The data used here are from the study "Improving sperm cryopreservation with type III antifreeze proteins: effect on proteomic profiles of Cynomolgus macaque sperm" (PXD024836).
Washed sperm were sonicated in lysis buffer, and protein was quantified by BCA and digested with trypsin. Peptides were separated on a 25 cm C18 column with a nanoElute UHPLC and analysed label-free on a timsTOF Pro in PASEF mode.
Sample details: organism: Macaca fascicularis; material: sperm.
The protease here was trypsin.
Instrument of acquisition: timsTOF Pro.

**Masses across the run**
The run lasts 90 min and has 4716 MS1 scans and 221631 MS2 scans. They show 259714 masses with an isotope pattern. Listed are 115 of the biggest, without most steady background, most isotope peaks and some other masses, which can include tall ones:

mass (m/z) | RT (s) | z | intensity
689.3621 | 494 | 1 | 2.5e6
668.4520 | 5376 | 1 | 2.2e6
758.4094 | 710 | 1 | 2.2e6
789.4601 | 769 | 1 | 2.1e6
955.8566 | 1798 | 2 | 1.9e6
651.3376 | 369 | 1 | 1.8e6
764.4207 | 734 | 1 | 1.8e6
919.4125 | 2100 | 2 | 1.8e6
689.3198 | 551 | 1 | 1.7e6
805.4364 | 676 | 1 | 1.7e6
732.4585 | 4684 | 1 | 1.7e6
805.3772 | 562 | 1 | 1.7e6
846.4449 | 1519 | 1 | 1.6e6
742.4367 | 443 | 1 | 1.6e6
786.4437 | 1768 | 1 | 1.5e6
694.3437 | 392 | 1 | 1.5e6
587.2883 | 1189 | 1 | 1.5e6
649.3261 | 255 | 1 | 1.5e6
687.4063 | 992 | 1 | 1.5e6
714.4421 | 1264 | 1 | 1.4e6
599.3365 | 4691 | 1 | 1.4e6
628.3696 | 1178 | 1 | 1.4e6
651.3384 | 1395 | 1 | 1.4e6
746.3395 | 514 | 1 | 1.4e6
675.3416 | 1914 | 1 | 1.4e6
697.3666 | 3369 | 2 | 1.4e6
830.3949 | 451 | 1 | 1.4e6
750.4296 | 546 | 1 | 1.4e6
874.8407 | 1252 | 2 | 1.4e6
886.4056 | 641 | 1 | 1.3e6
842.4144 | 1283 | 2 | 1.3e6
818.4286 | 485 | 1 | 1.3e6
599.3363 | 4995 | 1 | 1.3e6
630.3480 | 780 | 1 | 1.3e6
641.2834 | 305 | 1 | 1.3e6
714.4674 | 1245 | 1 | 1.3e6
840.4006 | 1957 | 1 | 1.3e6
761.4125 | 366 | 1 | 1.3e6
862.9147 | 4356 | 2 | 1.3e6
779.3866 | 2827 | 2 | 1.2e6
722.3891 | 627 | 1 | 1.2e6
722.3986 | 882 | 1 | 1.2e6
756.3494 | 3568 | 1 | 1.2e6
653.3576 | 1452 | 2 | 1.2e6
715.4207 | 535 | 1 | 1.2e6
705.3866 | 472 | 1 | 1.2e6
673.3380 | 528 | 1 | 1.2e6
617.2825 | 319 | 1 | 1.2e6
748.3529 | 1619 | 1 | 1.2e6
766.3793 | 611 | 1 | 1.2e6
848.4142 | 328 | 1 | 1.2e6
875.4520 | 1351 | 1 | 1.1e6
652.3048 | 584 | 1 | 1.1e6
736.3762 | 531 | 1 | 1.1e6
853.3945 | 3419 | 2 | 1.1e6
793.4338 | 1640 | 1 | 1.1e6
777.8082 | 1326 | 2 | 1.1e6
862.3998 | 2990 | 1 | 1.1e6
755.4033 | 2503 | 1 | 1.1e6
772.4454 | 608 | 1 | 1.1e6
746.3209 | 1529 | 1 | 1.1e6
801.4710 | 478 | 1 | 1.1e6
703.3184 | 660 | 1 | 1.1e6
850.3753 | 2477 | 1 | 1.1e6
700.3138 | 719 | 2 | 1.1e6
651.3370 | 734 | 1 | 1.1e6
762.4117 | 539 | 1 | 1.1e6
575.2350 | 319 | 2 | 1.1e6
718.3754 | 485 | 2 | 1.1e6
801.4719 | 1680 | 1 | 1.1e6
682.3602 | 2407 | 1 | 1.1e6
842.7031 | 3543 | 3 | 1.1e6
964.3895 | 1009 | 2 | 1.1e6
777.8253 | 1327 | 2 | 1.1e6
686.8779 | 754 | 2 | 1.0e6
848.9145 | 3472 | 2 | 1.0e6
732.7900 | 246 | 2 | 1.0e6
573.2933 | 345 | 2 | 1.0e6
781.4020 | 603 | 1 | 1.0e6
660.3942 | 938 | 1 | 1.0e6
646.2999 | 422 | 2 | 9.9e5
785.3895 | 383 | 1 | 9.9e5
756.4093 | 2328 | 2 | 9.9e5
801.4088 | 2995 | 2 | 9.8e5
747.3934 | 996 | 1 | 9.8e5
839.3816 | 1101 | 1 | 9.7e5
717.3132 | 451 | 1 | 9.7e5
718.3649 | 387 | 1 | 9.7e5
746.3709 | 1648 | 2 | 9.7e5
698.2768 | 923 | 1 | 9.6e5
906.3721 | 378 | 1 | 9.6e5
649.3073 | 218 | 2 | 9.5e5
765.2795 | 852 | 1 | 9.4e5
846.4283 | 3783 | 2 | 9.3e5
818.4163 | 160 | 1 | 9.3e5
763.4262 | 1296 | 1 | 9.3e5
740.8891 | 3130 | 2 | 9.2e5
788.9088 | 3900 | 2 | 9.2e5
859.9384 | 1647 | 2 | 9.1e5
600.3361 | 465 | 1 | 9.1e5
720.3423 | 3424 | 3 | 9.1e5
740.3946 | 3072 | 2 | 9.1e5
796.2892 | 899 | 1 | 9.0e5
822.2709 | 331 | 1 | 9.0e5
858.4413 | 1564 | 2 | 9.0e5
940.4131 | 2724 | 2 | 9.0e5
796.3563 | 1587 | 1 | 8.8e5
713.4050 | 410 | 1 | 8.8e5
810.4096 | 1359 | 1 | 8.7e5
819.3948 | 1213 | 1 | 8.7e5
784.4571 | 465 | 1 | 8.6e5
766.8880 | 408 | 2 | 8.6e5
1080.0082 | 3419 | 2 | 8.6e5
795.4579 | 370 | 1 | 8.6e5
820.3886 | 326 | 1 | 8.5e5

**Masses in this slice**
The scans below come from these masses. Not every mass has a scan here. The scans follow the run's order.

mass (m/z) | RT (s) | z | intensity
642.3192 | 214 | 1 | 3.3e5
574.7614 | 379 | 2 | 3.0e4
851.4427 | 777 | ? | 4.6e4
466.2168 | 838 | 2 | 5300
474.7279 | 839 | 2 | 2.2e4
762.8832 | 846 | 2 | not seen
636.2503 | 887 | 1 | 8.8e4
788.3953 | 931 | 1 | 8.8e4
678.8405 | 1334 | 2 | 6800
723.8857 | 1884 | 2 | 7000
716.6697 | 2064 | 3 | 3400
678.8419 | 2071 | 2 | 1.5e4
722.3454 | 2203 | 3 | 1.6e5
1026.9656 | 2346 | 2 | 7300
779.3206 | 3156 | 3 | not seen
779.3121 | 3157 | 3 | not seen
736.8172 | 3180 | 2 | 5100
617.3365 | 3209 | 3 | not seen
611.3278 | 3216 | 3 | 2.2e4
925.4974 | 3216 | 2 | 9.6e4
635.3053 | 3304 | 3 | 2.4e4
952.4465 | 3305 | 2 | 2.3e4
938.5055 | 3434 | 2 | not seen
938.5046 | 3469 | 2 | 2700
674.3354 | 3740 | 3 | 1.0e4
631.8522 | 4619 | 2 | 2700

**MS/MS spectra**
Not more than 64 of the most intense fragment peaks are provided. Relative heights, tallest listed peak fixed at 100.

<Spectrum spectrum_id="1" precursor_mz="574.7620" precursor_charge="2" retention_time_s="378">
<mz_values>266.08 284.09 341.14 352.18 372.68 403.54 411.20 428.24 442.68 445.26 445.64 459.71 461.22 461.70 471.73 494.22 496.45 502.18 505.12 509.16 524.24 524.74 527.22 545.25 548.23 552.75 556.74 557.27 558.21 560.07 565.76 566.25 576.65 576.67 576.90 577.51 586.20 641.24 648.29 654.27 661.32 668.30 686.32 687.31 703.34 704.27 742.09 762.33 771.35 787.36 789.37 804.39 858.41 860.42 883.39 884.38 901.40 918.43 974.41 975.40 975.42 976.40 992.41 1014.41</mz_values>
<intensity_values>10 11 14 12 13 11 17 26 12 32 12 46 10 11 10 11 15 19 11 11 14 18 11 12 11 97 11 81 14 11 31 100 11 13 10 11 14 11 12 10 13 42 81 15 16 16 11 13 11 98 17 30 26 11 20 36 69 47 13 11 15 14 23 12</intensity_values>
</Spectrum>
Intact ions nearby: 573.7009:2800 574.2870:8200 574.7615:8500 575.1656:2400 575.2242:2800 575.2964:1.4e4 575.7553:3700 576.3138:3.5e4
Leading candidate: TENTEENRR [near certain, 99%]
Marked peaks: 352.18 (y5 2+) | 428.24 (y3-NH3) | 445.26 (y3) | 459.71 (y7 2+) | 524.24 (y8 2+) | 557.27 (y4-NH3) | 565.76 (prec-H2O 2+) | 566.25 (prec-NH3 2+) | 686.32 (y5-NH3) | 703.34 (y5) | 704.27 (b6) | 787.36 (y6-NH3) | 804.39 (y6) | 901.40 (y7-NH3) | 918.43 (y7) | 974.41 (b8) | 975.42 (b8 isotope)

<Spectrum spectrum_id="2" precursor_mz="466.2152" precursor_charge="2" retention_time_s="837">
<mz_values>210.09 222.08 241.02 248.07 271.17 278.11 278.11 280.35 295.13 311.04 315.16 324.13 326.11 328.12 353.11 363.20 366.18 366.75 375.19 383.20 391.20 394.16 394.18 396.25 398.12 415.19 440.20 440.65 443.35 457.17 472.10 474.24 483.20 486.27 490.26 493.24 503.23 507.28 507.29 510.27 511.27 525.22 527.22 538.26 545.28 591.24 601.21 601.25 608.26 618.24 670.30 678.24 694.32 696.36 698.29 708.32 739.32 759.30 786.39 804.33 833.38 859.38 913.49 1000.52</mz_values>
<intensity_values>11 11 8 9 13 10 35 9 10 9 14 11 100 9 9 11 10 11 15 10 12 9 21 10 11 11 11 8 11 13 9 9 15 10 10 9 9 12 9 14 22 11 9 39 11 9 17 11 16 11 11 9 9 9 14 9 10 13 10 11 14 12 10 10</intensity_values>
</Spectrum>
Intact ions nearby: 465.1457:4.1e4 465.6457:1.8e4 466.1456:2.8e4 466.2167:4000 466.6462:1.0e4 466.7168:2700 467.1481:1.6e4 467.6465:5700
Leading candidate: none found

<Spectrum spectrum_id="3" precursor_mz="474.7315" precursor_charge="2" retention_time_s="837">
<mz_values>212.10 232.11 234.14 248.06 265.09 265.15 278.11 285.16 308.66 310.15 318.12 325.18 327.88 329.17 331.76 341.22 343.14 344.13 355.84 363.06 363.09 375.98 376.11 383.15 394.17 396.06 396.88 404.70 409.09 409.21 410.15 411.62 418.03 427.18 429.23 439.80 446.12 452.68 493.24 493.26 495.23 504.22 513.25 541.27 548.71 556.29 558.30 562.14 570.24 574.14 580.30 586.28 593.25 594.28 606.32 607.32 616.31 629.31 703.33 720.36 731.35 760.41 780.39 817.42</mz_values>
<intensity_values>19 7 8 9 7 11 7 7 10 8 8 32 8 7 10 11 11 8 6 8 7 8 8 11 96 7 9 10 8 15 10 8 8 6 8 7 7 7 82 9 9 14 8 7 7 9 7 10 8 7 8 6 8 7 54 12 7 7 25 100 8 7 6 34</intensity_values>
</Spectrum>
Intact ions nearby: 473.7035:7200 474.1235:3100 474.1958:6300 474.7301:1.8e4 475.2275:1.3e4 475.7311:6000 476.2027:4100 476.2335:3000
Leading candidate: MPNIVC[+57.0215]SK [near certain, 99%]
Marked peaks: 212.10 (internal PN) | 325.18 (internal PNI) | 343.14 (b3) | 394.17 (y3) | 409.21 (y7 2+) | 493.24 (y4) | 606.32 (y5) | 703.33 (y6-NH3) | 720.36 (y6) | 817.42 (y7)

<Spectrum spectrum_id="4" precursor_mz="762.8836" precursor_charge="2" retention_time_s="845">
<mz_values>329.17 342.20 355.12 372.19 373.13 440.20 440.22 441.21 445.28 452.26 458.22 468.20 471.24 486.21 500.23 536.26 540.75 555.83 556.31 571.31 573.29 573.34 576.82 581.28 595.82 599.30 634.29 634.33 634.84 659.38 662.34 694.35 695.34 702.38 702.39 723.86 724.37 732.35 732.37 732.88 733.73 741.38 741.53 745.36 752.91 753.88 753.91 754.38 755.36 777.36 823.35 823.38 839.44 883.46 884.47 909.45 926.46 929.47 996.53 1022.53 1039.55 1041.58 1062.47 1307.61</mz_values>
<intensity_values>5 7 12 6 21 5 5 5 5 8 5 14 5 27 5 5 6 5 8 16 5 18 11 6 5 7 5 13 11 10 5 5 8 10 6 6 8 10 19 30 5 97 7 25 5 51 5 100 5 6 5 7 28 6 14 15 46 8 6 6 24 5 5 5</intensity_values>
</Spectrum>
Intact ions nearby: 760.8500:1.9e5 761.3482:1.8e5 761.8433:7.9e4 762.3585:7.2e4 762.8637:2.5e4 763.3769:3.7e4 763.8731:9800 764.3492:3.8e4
Leading candidate: EQDLLSHEQK[+43.0058]VR [very likely, 90%]
Marked peaks: 342.20 (internal DLL) | 355.12 (b3-H2O) | 373.13 (b3) | 445.28 (y3) | 458.22 (a4) | 468.20 (b4-H2O) | 486.21 (b4) | 540.75 (b9 2+) | 556.31 (y4-NH3) | 573.34 (y4) | 576.82 (y9 2+) | 581.28 (b5-H2O) | 599.30 (b5) | 634.33 (y10 2+) | 702.39 (y5) | 753.88 (prec-H2O 2+) | 754.38 (prec-NH3 2+) | 823.38 (b7) | 839.44 (y6) | 909.45 (y7-NH3) | 926.46 (y7) | 1022.53 (y8-NH3) | 1039.55 (y8) | 1062.47 (b9-H2O)

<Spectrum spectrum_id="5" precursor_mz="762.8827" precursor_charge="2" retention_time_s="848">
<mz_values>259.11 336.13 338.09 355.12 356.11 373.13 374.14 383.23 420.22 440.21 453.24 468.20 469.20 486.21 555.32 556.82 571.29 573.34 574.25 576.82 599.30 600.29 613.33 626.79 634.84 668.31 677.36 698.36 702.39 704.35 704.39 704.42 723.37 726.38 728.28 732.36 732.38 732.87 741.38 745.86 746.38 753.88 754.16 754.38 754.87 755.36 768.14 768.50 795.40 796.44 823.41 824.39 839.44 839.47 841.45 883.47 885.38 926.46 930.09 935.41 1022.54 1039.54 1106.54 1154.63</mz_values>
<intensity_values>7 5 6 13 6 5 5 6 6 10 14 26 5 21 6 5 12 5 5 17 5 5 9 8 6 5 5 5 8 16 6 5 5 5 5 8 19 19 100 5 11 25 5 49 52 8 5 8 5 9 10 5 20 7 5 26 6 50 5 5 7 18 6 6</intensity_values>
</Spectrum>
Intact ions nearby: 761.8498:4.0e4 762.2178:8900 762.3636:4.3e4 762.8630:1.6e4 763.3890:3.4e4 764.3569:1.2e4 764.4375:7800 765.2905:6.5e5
The same precursor as scan 4 and at about the same time. Shared peaks include that scan's b4, b5, y4, y5, y6, y7, y8 and y9 2+.
Leading candidate: EQDLLSHEQK[+43.0058]VR [very likely, 85%] or another sequence or form [long shot, 15%]
Marked peaks: 355.12 (b3-H2O) | 356.11 (b3-NH3) | 373.13 (b3) | 420.22 (y6 2+) | 468.20 (b4-H2O) | 486.21 (b4) | 573.34 (y4) | 576.82 (y9 2+) | 599.30 (b5) | 668.31 (b6-H2O) | 698.36 (y11 2+) | 702.39 (y5) | 753.88 (prec-H2O 2+) | 754.38 (prec-NH3 2+) | 754.87 (prec-NH3 2+ isotope) | 839.44 (y6) | 926.46 (y7) | 935.41 (b8-NH3) | 1039.54 (y8)

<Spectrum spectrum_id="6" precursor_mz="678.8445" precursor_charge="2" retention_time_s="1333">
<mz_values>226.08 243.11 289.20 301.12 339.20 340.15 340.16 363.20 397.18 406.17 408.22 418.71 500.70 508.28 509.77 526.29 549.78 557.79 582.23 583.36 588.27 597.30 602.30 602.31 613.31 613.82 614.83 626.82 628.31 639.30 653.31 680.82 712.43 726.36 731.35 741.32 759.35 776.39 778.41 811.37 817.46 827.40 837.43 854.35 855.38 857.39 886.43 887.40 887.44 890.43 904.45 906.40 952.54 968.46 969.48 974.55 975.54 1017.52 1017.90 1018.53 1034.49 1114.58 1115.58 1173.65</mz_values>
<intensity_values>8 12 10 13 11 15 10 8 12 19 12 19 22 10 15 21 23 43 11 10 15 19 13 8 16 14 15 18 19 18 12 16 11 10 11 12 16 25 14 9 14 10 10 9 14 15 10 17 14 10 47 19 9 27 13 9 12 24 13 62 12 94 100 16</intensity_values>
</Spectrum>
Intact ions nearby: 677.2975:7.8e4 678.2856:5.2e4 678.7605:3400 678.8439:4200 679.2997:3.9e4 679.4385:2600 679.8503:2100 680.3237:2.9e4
Leading candidate: NQPLQSYHELK [near certain, 99%]
Marked peaks: 226.08 (b2-NH3) | 243.11 (b2) | 340.16 (b3) | 508.28 (y4-H2O) | 526.29 (y4) | 557.79 (y9 2+) | 613.31 (y10-NH3 2+) | 726.36 (internal PLQSYH) | 776.39 (y6) | 886.43 (y7-H2O) | 887.44 (y7-NH3) | 904.45 (y7) | 968.46 (b8) | 1017.52 (y8) | 1114.58 (y9) | 1115.58 (y9 isotope)

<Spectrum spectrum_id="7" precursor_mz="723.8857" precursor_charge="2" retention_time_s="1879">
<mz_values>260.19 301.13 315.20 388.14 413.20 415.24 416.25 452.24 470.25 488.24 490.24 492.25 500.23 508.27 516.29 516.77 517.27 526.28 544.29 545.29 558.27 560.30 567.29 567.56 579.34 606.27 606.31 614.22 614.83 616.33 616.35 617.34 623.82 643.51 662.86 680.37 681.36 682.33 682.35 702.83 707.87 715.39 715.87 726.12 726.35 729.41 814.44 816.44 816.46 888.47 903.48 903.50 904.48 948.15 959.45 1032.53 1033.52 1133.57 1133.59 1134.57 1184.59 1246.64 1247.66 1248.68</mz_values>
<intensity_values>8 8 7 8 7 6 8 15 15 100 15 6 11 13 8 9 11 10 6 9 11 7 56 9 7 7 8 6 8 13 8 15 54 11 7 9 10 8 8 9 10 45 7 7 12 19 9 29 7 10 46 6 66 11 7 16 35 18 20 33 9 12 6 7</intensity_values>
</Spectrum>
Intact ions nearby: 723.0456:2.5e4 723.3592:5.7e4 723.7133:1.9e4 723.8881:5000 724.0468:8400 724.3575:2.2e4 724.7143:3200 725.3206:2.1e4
Leading candidate: SLLTESSLKPTDR [near certain, 99%]
Marked peaks: 452.24 (y8 2+) | 488.24 (y4) | 516.77 (y9 2+) | 517.27 (y9 2+ isotope) | 526.28 (b5-H2O) | 544.29 (b5) | 558.27 (y10-H2O 2+) | 567.29 (y10 2+) | 614.83 (y11-H2O 2+) | 616.35 (y5) | 623.82 (y11 2+) | 680.37 (y12 2+) | 715.39 (prec-NH3 2+) | 729.41 (y6) | 816.46 (y7) | 903.50 (y8) | 1032.53 (y9) | 1133.59 (y10) | 1246.64 (y11)

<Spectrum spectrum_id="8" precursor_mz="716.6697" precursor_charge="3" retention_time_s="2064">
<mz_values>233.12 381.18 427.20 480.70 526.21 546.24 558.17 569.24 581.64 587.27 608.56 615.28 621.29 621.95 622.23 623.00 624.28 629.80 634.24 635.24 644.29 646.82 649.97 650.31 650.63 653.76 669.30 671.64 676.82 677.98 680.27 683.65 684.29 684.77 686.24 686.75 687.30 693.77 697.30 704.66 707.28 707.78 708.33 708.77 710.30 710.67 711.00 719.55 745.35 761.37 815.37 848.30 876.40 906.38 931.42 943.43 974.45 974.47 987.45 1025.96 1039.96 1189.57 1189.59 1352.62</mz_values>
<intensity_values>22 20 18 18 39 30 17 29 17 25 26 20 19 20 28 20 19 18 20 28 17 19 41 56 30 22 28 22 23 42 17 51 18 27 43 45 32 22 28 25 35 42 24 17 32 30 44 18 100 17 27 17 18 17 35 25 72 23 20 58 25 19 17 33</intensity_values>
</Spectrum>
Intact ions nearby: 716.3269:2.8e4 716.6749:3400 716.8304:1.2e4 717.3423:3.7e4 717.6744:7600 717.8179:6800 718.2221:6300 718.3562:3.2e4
Leading candidate: VTSEELHYFVQN[-17.0265]HFTSAR [long shot, 30%] or another sequence or form [likely, 70%]
Marked peaks: 546.24 (b5) | 649.97 (y16 3+) | 650.31 (y16 3+ isotope) | 676.82 (y11 2+) | 683.65 (y17 3+) | 710.67 (prec-H2O 3+) | 711.00 (prec-NH3 3+) | 745.35 (y12 2+) | 815.37 (y7) | 943.43 (y8) | 974.45 (y16 2+) | 987.45 (b17 2+) | 1189.57 (y10) | 1352.62 (y11)

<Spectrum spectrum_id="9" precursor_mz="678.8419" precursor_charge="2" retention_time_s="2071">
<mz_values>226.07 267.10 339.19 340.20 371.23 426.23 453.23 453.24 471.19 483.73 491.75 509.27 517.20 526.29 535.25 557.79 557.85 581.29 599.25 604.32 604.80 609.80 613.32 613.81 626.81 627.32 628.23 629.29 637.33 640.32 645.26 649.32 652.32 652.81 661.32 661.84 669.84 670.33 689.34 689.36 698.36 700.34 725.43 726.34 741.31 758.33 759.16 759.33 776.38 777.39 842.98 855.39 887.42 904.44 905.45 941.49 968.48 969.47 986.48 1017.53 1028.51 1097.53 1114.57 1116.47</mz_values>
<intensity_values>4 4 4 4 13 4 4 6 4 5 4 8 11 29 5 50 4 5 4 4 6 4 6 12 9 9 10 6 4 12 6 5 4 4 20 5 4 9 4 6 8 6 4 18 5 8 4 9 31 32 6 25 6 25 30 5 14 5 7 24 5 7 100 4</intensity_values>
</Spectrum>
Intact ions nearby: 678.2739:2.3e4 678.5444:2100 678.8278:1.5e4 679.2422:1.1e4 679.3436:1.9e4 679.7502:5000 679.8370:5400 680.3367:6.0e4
Same precursor as scan 6, but 12 min later. Recurring here: that scan's y4, y6, y7, y8, y9 and y9 2+.
Leading candidate: NQPLQSYHELK [near certain, 99%]
Marked peaks: 371.23 (y3-H2O) | 426.23 (internal PLQS) | 453.24 (b4) | 509.27 (y8 2+) | 517.20 (internal SYHE) | 526.29 (y4) | 557.79 (y9 2+) | 581.29 (b5) | 613.32 (y10-NH3 2+) | 669.84 (prec-H2O 2+) | 670.33 (prec-NH3 2+) | 689.36 (y5) | 776.38 (y6) | 887.42 (y7-NH3) | 904.44 (y7) | 1017.53 (y8) | 1114.57 (y9)

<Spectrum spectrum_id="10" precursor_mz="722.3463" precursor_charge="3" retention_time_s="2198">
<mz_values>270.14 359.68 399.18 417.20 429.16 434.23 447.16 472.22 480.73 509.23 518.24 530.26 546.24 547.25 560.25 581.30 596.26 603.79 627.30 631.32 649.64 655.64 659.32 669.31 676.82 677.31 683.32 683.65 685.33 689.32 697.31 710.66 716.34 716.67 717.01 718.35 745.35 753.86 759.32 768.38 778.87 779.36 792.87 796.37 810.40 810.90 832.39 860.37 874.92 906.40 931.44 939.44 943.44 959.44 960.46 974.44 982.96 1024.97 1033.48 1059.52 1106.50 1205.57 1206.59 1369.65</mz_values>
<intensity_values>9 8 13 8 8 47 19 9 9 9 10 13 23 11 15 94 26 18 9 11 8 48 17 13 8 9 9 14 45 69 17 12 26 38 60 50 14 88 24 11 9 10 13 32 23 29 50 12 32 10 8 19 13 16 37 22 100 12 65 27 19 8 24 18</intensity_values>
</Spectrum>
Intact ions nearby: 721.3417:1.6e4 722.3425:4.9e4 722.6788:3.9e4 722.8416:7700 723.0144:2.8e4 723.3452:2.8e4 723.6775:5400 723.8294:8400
Leading candidate: VTSEELHYFVQNHFTSAR [near certain, 99%]
Marked peaks: 270.14 (b3-H2O) | 359.68 (y6 2+) | 399.18 (b4-H2O) | 417.20 (y4-NH3) | 434.23 (y4) | 447.16 (internal TSEE) | 472.22 (y8-NH3 2+) | 480.73 (y8 2+) | 509.23 (internal EELH) | 518.24 (a5) | 530.26 (y9 2+) | 546.24 (b5) | 581.30 (y5) | 603.79 (y10 2+) | 631.32 (a6) | 655.64 (y16 3+) | 659.32 (b6) | 676.82 (y11-NH3 2+) | 685.33 (y11 2+) | 689.32 (y17 3+) | 716.34 (prec-H2O 3+) | 716.67 (prec-NH3 3+) | 717.01 (prec-NH3 3+ isotope) | 718.35 (y6) | 745.35 (y12-NH3 2+) | 753.86 (y12 2+) | 768.38 (a7) | 792.87 (b13 2+) | 796.37 (b7) | 810.40 (y13 2+) | 810.90 (y13 2+ isotope) | 832.39 (y7) | 874.92 (y14 2+) | 931.44 (a8) | 939.44 (y15 2+) | 943.44 (y8-NH3) | 959.44 (b8) | 960.46 (y8) | 974.44 (y16-NH3 2+) | 982.96 (y16 2+) | 1024.97 (y17-NH3 2+) | 1033.48 (y17 2+) | 1059.52 (y9) | 1106.50 (b9) | 1205.57 (b10) | 1206.59 (y10) | 1369.65 (y11)

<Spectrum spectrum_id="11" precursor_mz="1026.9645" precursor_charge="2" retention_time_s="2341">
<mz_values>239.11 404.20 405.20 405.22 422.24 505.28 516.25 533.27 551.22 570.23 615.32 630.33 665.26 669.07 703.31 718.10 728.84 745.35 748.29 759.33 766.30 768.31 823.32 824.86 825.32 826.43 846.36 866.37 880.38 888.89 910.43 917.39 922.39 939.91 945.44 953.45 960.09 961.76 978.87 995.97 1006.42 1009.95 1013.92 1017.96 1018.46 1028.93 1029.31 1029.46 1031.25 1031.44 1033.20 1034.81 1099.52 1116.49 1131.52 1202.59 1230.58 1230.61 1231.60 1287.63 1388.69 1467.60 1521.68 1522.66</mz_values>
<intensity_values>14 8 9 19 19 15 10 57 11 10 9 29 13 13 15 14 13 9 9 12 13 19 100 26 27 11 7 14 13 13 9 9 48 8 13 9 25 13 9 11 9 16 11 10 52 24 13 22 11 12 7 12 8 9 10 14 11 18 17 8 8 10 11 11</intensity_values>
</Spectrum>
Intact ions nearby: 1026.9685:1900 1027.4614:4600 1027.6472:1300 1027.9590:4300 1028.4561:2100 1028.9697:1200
Leading candidate: YLQQPDC[+57.0215]LLVGTNM[+15.9949]DNR [near certain, 99%]
Marked peaks: 405.22 (b3) | 516.25 (b4-NH3) | 533.27 (b4) | 551.22 (y4) | 630.33 (b5) | 665.26 (y5) | 703.31 (y12-H2O 2+) | 745.35 (b6) | 823.32 (y7) | 824.86 (y14 2+) | 880.38 (y15-NH3 2+) | 888.89 (y15 2+) | 922.39 (y8) | 945.44 (y16 2+) | 1017.96 (prec-H2O 2+) | 1018.46 (b8) | 1230.61 (b10) | 1287.63 (b11) | 1388.69 (b12)

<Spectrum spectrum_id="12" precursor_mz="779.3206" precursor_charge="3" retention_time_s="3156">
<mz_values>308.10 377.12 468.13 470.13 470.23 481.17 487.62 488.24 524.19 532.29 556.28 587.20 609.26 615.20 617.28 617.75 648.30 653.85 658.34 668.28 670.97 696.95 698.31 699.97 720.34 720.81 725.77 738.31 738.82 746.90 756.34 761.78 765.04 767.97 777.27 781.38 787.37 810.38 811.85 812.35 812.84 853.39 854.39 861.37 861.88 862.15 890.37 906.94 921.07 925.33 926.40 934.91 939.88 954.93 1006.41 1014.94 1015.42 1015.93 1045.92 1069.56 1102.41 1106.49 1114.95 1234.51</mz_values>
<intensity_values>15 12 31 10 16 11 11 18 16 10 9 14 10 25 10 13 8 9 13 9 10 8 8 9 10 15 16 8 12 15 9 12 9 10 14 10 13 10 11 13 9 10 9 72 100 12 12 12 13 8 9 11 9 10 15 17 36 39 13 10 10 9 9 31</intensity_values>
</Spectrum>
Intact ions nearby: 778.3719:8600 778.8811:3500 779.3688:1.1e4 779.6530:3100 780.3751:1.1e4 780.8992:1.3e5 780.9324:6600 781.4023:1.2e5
Leading candidate: FC[+57.0215]C[+57.0215]FPFGSVPDEHGTDVHPM [very likely, 90%]
Marked peaks: 308.10 (b2) | 468.13 (b3) | 488.24 (internal PFGSV) | 615.20 (b4) | 617.75 (y11 2+) | 738.31 (y7-H2O) | 812.84 (y15 2+) | 861.37 (y16 2+) | 861.88 (y16 2+ isotope) | 934.91 (y17 2+) | 1234.51 (y11)

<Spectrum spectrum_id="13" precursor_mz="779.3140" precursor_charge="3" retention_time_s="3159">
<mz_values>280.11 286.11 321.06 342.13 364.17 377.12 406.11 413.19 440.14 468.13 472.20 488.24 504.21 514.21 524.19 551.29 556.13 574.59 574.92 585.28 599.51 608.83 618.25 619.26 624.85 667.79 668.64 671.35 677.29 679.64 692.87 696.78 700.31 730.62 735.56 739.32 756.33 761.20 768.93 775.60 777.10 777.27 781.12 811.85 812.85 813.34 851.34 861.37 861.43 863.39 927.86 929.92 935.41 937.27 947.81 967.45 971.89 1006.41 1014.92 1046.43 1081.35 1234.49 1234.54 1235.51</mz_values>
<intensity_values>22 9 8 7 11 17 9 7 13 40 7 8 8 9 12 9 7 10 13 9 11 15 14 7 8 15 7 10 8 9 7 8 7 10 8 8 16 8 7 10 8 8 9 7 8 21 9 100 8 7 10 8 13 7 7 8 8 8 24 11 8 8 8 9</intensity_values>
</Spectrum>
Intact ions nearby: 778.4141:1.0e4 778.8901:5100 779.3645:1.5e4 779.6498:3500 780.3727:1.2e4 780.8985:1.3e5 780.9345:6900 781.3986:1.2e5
Same precursor as scan 12 and at about the same time. Recurring here: scan 12's b3, y11, y15 2+ and y16 2+.
Leading candidate: FC[+57.0215]C[+57.0215]FPFGSVPDEHGTDVHPM [very likely, 90%]
Marked peaks: 280.11 (a2) | 342.13 (internal PDE) | 440.14 (a3) | 468.13 (b3) | 488.24 (internal PFGSV) | 739.32 (y14 2+) | 756.33 (y7) | 812.85 (y15 2+) | 861.37 (y16 2+) | 1014.92 (y18 2+) | 1234.49 (y11)

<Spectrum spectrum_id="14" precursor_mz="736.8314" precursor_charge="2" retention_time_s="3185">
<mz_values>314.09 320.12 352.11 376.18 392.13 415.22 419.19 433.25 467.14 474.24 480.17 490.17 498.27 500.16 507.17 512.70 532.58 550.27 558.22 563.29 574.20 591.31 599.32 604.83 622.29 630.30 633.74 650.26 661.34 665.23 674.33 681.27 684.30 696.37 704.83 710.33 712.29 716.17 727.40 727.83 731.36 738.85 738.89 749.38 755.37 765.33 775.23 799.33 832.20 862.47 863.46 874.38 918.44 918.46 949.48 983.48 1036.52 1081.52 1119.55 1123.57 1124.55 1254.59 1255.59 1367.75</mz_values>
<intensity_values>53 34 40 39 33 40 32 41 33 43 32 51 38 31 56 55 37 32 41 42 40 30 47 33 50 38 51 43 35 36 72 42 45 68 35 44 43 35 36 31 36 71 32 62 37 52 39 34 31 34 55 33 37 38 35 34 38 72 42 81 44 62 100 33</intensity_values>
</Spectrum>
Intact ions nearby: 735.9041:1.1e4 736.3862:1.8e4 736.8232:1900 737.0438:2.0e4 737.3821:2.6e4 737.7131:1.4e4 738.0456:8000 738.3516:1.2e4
Leading candidate: SMMSSSIWESLSK [very likely, 90%]
Marked peaks: 563.29 (y5) | 727.83 (prec-H2O 2+) | 731.36 (y6-H2O) | 749.38 (y6) | 862.47 (y7) | 949.48 (y8) | 1036.52 (y9) | 1123.57 (y10) | 1254.59 (y11)

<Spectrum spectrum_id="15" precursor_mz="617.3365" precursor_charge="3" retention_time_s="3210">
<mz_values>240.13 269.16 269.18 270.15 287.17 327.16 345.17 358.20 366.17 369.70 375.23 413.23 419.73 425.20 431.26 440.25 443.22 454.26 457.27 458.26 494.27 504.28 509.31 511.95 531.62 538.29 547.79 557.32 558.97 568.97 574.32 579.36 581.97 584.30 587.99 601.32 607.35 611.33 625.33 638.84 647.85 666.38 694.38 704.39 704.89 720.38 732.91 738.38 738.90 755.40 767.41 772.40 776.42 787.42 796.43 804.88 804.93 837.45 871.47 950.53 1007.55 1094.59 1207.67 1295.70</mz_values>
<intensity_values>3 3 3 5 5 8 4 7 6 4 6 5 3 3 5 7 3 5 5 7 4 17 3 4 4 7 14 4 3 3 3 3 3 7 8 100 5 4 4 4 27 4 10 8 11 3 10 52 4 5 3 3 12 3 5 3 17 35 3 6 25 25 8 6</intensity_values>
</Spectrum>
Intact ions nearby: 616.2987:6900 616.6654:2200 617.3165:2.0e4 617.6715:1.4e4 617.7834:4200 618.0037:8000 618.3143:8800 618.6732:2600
Leading candidate: AGLGSGLSLSGIVHPELSR [toss-up, 50%] or AGLGSGLSLSGLVHPELSR [toss-up, 50%]
The sequence fits with Ile and with Leu.
Marked peaks (first sequence): 345.17 (internal SGLS) | 358.20 (y3-NH3) | 369.70 (y6 2+) | 375.23 (y3) | 425.20 (b6-H2O) | 443.22 (b6) | 504.28 (y4) | 538.29 (b7-H2O) | 547.79 (y10 2+) | 584.30 (y5-NH3) | 601.32 (y5) | 611.33 (prec-H2O 3+) | 625.33 (b8-H2O) | 638.84 (y12-H2O 2+) | 647.85 (y12 2+) | 704.39 (y13 2+) | 704.89 (y13 2+ isotope) | 720.38 (y6-H2O) | 732.91 (y14 2+) | 738.38 (y6) | 767.41 (y15-H2O 2+) | 776.42 (y15 2+) | 804.93 (y16 2+) | 837.45 (y7) | 950.53 (y8) | 1007.55 (y9) | 1094.59 (y10) | 1207.67 (y11)

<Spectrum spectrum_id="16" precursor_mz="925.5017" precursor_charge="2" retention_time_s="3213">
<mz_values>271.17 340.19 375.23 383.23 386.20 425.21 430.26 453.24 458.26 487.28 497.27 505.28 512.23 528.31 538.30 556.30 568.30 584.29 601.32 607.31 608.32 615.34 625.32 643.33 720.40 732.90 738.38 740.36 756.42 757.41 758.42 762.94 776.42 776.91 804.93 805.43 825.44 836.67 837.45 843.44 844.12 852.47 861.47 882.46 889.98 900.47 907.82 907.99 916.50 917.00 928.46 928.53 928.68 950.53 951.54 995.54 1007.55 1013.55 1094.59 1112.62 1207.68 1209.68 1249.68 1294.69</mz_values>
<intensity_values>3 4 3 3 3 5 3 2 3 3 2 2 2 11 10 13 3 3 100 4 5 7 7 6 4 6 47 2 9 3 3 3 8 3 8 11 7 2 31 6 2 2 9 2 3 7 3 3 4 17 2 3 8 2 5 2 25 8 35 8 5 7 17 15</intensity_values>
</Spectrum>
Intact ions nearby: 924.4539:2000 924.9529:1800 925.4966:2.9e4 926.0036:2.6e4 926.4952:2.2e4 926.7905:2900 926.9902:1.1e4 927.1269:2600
Leading candidate: AGLGSGLSLSGIVHPELSR [toss-up, 50%] or AGLGSGLSLSGLVHPELSR [toss-up, 50%]
The sequence fits with Ile and with Leu.
Marked peaks (first sequence): 375.23 (y3) | 386.20 (b5) | 425.21 (b6-H2O) | 528.31 (a7) | 538.30 (b7-H2O) | 556.30 (b7) | 584.29 (y5-NH3) | 601.32 (y5) | 615.34 (a8) | 625.32 (b8-H2O) | 643.33 (b8) | 732.90 (y14 2+) | 738.38 (y6) | 756.42 (b9) | 776.42 (y15 2+) | 804.93 (y16 2+) | 805.43 (y16 2+ isotope) | 825.44 (b10-H2O) | 837.45 (y7) | 843.44 (b10) | 852.47 (y17-H2O 2+) | 861.47 (y17 2+) | 882.46 (b11-H2O) | 889.98 (y18 2+) | 900.47 (b11) | 916.50 (prec-H2O 2+) | 917.00 (prec-NH3 2+) | 950.53 (y8) | 995.54 (b12-H2O) | 1007.55 (y9) | 1013.55 (b12) | 1094.59 (y10) | 1112.62 (b13) | 1207.68 (y11) | 1249.68 (b14) | 1294.69 (y12)

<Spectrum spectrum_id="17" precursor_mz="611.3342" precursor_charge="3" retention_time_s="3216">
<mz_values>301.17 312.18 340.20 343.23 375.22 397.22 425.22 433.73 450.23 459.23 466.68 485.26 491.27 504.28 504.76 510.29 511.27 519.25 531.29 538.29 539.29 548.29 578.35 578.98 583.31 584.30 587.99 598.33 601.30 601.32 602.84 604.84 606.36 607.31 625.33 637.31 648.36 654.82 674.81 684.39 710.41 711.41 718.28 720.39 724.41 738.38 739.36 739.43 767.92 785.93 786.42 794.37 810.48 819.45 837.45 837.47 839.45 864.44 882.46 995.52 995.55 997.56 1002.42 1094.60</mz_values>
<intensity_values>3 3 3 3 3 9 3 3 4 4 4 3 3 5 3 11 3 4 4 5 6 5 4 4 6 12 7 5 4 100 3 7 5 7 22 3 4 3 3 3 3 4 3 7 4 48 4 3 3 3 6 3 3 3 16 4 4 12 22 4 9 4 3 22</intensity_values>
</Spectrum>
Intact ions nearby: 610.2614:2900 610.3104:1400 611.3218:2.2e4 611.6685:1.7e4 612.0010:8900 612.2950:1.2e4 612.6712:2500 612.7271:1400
Leading candidate: AGLGS[-18.0106]GLSLSGIVHPELSR [long shot, 30%] or AGLGS[-18.0106]GLSLSGLVHPELSR [long shot, 30%] or AGLGSGLS[-18.0106]LSGIVHPELSR [long shot, 20%] or another sequence or form [long shot, 20%]
Marked peaks (first sequence): 301.17 (y5 2+) | 397.22 (a6) | 425.22 (b6) | 504.28 (y4) | 538.29 (b7) | 539.29 (y10-NH3 2+) | 583.31 (y5-H2O) | 584.30 (y5-NH3) | 601.32 (y5) | 607.31 (b8-H2O) | 625.33 (b8) | 720.39 (b9-H2O) | 724.41 (y14-NH3 2+) | 738.38 (y6) | 785.93 (b17 2+) | 819.45 (y7-H2O) | 837.45 (y7) | 864.44 (b11-H2O) | 882.46 (b11) | 995.55 (b12) | 1094.60 (y10)

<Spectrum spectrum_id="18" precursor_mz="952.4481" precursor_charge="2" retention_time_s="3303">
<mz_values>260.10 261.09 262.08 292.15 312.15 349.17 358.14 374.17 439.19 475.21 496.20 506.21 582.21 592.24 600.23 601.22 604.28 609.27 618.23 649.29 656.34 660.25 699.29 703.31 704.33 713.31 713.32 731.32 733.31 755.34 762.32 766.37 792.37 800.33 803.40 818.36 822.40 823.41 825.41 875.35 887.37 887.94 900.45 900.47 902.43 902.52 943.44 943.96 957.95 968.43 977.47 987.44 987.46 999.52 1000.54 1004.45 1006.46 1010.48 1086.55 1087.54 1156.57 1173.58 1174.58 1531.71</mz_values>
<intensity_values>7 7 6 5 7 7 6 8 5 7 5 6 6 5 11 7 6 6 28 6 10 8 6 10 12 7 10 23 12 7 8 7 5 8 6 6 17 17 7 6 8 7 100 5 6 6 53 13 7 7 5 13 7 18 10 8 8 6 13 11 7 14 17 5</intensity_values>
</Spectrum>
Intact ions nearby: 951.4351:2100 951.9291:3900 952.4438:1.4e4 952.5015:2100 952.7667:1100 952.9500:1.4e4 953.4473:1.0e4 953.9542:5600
Leading candidate: EMLEDISSVPFGHLDSK [near certain, 99%]
Marked peaks: 261.09 (b2) | 349.17 (y3) | 374.17 (b3) | 600.23 (b5-H2O) | 618.23 (b5) | 656.34 (y6) | 713.32 (b6-H2O) | 731.32 (b6) | 800.33 (b7-H2O) | 803.40 (y7) | 818.36 (b7) | 822.40 (y15 2+) | 887.37 (b8-H2O) | 887.94 (y16 2+) | 900.45 (y8) | 943.44 (prec-H2O 2+) | 999.52 (y9) | 1004.45 (b9) | 1086.55 (y10) | 1156.57 (y11-NH3) | 1173.58 (y11) | 1174.58 (y11 isotope)

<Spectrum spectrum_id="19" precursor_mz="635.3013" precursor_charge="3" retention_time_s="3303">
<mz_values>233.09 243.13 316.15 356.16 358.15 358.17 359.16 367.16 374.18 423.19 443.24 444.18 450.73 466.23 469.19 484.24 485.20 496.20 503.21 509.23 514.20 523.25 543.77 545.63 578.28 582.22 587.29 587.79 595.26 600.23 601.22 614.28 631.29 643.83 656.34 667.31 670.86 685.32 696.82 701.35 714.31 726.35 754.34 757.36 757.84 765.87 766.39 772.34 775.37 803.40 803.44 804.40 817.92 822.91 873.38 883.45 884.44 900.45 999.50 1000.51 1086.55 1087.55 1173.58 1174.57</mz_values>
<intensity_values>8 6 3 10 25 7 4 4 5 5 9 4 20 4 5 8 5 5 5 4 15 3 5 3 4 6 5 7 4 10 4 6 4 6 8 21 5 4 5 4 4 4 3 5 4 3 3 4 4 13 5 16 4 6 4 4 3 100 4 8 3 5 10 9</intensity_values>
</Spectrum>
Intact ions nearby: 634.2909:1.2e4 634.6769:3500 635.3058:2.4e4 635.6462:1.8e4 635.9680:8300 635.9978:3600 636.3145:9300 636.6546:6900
Same neutral mass as scan 18, in a different charge state and at about the same time. Shared peaks include that scan's b3, y6, y7, y8, y9, y10 and y11.
Leading candidate: EMLEDISSVPFGHLDSK [near certain, 99%]
Marked peaks: 233.09 (a2) | 316.15 (internal DIS) | 356.16 (b3-H2O) | 374.18 (b3) | 450.73 (y8 2+) | 485.20 (b4-H2O) | 503.21 (b4) | 543.77 (y10 2+) | 578.28 (y11-H2O 2+) | 587.29 (y11 2+) | 600.23 (b5-H2O) | 643.83 (y12 2+) | 656.34 (y6) | 667.31 (internal PFGHLD) | 701.35 (y13 2+) | 757.36 (y14-NH3 2+) | 765.87 (y14 2+) | 803.40 (y7) | 900.45 (y8) | 999.50 (y9) | 1086.55 (y10) | 1173.58 (y11)

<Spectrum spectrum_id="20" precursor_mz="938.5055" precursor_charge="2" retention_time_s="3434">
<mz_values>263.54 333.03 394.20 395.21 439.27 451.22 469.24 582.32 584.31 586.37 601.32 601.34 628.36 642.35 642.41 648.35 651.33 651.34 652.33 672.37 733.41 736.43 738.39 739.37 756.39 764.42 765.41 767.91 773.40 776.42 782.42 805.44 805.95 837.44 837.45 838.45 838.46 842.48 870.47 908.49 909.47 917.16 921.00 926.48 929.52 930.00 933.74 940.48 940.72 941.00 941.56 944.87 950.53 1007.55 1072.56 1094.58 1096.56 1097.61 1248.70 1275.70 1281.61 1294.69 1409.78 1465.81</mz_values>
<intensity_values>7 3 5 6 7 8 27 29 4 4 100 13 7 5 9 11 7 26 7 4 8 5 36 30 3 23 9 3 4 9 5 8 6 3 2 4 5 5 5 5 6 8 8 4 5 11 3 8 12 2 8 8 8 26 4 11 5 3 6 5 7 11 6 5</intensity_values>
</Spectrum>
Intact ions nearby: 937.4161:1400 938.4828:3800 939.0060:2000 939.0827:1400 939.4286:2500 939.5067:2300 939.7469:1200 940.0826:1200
Leading candidate: [+26.0157]-AGLGSGLSLSGIVHPELSR [toss-up, 40%] or [+26.0157]-AGLGSGLSLSGLVHPELSR [toss-up, 40%] or another sequence or form [long shot, 20%]
The sequence fits with Ile and with Leu.
Marked peaks (first sequence): 394.20 (b5-H2O) | 451.22 (b6-H2O) | 469.24 (b6) | 582.32 (b7) | 584.31 (y5-NH3) | 601.32 (y5) | 651.34 (b8-H2O) | 738.39 (y6) | 764.42 (b9-H2O) | 767.91 (y15-NH3 2+) | 776.42 (y15 2+) | 782.42 (b9) | 837.45 (y7) | 908.49 (b11-H2O) | 926.48 (b11) | 929.52 (prec-H2O 2+) | 930.00 (prec-NH3 2+) | 950.53 (y8) | 1007.55 (y9) | 1094.58 (y10) | 1275.70 (b14) | 1294.69 (y12)

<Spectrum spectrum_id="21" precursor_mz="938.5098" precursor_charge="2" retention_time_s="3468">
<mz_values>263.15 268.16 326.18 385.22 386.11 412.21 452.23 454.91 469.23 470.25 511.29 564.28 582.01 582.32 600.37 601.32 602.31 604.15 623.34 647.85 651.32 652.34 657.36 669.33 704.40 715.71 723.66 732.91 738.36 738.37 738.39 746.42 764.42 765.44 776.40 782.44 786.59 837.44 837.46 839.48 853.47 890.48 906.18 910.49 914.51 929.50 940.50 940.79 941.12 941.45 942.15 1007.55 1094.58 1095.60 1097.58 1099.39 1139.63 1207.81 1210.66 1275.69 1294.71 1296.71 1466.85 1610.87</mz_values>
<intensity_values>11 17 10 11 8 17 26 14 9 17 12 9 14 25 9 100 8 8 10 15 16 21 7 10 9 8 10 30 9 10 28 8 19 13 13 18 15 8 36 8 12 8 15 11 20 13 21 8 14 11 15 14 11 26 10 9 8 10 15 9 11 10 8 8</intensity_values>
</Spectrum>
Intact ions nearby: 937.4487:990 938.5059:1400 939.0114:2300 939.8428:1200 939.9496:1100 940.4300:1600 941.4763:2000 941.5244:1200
Leading candidate: [+26.0157]-AGLGSGLSLSGIVHPELSR [long shot, 20%] or [+26.0157]-AGLGSGLSLSGLVHPELSR [long shot, 20%] or another sequence or form [toss-up, 60%]
The sequence fits with Ile and with Leu.
Marked peaks (first sequence): 469.23 (b6) | 582.32 (b7) | 601.32 (y5) | 647.85 (y12 2+) | 704.40 (y13 2+) | 732.91 (y14 2+) | 738.39 (y6) | 764.42 (b9-H2O) | 782.44 (b9) | 837.46 (y7) | 929.50 (prec-H2O 2+) | 1007.55 (y9) | 1094.58 (y10) | 1275.69 (b14) | 1294.71 (y12)

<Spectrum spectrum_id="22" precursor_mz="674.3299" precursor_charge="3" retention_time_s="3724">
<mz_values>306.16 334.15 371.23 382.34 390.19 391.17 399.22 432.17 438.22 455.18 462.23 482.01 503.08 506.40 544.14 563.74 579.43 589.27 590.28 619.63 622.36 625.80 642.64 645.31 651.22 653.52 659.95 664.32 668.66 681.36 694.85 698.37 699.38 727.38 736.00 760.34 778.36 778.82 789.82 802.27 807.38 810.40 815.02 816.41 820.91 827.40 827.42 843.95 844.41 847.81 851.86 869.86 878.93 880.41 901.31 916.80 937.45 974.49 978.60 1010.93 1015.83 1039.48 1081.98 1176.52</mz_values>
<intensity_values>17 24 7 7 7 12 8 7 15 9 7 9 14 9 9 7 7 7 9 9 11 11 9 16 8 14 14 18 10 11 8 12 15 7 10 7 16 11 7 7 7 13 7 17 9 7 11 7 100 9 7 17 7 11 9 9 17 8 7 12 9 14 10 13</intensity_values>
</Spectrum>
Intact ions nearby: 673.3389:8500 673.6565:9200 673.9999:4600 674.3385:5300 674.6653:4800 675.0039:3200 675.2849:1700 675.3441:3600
Leading candidate: FWGLEVIHFNNPEYQK [near certain, 99%]
Marked peaks: 306.16 (a2) | 334.15 (b2) | 391.17 (b3) | 399.22 (internal GLEV) | 438.22 (y3) | 645.31 (y10 2+) | 664.32 (y5) | 668.66 (prec-NH3 3+) | 694.85 (y11 2+) | 760.34 (y6-H2O) | 778.36 (y6) | 844.41 (y14 2+) | 937.45 (y15 2+) | 1039.48 (y8) | 1176.52 (y9)

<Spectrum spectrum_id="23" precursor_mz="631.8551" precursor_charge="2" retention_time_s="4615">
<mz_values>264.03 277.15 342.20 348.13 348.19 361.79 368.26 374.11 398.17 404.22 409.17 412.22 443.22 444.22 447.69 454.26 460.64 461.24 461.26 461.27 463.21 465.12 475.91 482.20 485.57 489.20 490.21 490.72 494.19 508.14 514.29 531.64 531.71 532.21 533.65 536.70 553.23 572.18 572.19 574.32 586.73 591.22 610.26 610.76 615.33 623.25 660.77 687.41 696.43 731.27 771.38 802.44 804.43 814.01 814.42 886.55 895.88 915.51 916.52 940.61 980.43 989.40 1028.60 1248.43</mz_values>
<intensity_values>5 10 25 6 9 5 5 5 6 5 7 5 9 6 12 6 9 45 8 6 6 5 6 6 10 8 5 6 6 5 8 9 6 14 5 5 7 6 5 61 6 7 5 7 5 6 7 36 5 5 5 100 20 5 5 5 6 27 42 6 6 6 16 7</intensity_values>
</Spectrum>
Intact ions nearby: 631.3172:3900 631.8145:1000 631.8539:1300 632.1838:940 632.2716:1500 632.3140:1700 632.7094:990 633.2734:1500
Leading candidate: SFLLDLLGATGR [near certain, 99%]
Marked peaks: 342.20 (internal LLD) | 348.19 (b3) | 404.22 (y4) | 444.22 (y5-NH3) | 461.24 (y5) | 461.27 (b4) | 574.32 (y6) | 687.41 (y7) | 802.44 (y8) | 915.51 (y9) | 1028.60 (y10)

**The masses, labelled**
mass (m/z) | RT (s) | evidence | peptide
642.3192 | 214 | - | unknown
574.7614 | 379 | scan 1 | TENTEENRR
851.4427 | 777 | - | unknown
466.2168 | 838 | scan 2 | unknown
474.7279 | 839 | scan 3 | MPNIVC[+57.0215]SK
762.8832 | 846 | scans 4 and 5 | EQDLLSHEQK[+43.0058]VR
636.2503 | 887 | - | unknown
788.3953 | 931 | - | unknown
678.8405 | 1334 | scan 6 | NQPLQSYHELK
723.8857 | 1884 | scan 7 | SLLTESSLKPTDR
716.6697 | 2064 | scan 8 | VTSEELHYFVQN[-17.0265]HFTSAR (only a guess)
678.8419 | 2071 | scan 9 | NQPLQSYHELK
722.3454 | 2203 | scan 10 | VTSEELHYFVQNHFTSAR
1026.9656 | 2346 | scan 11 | YLQQPDC[+57.0215]LLVGTNM[+15.9949]DNR
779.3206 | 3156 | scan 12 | FC[+57.0215]C[+57.0215]FPFGSVPDEHGTDVHPM
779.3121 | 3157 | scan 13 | FC[+57.0215]C[+57.0215]FPFGSVPDEHGTDVHPM
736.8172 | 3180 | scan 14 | SMMSSSIWESLSK
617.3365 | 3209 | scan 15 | AGLGSGLSLSGIVHPELSR (I or L uncertain)
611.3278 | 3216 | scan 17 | AGLGS[-18.0106]GLSLSGIVHPELSR (site uncertain)
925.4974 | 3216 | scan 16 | AGLGSGLSLSGIVHPELSR (I or L uncertain)
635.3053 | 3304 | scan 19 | EMLEDISSVPFGHLDSK
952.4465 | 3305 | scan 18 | EMLEDISSVPFGHLDSK
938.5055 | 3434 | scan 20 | [+26.0157]-AGLGSGLSLSGIVHPELSR (I or L uncertain)
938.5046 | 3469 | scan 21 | [+26.0157]-AGLGSGLSLSGIVHPELSR (only a guess)
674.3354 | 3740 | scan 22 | FWGLEVIHFNNPEYQK
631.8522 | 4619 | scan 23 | SFLLDLLGATGR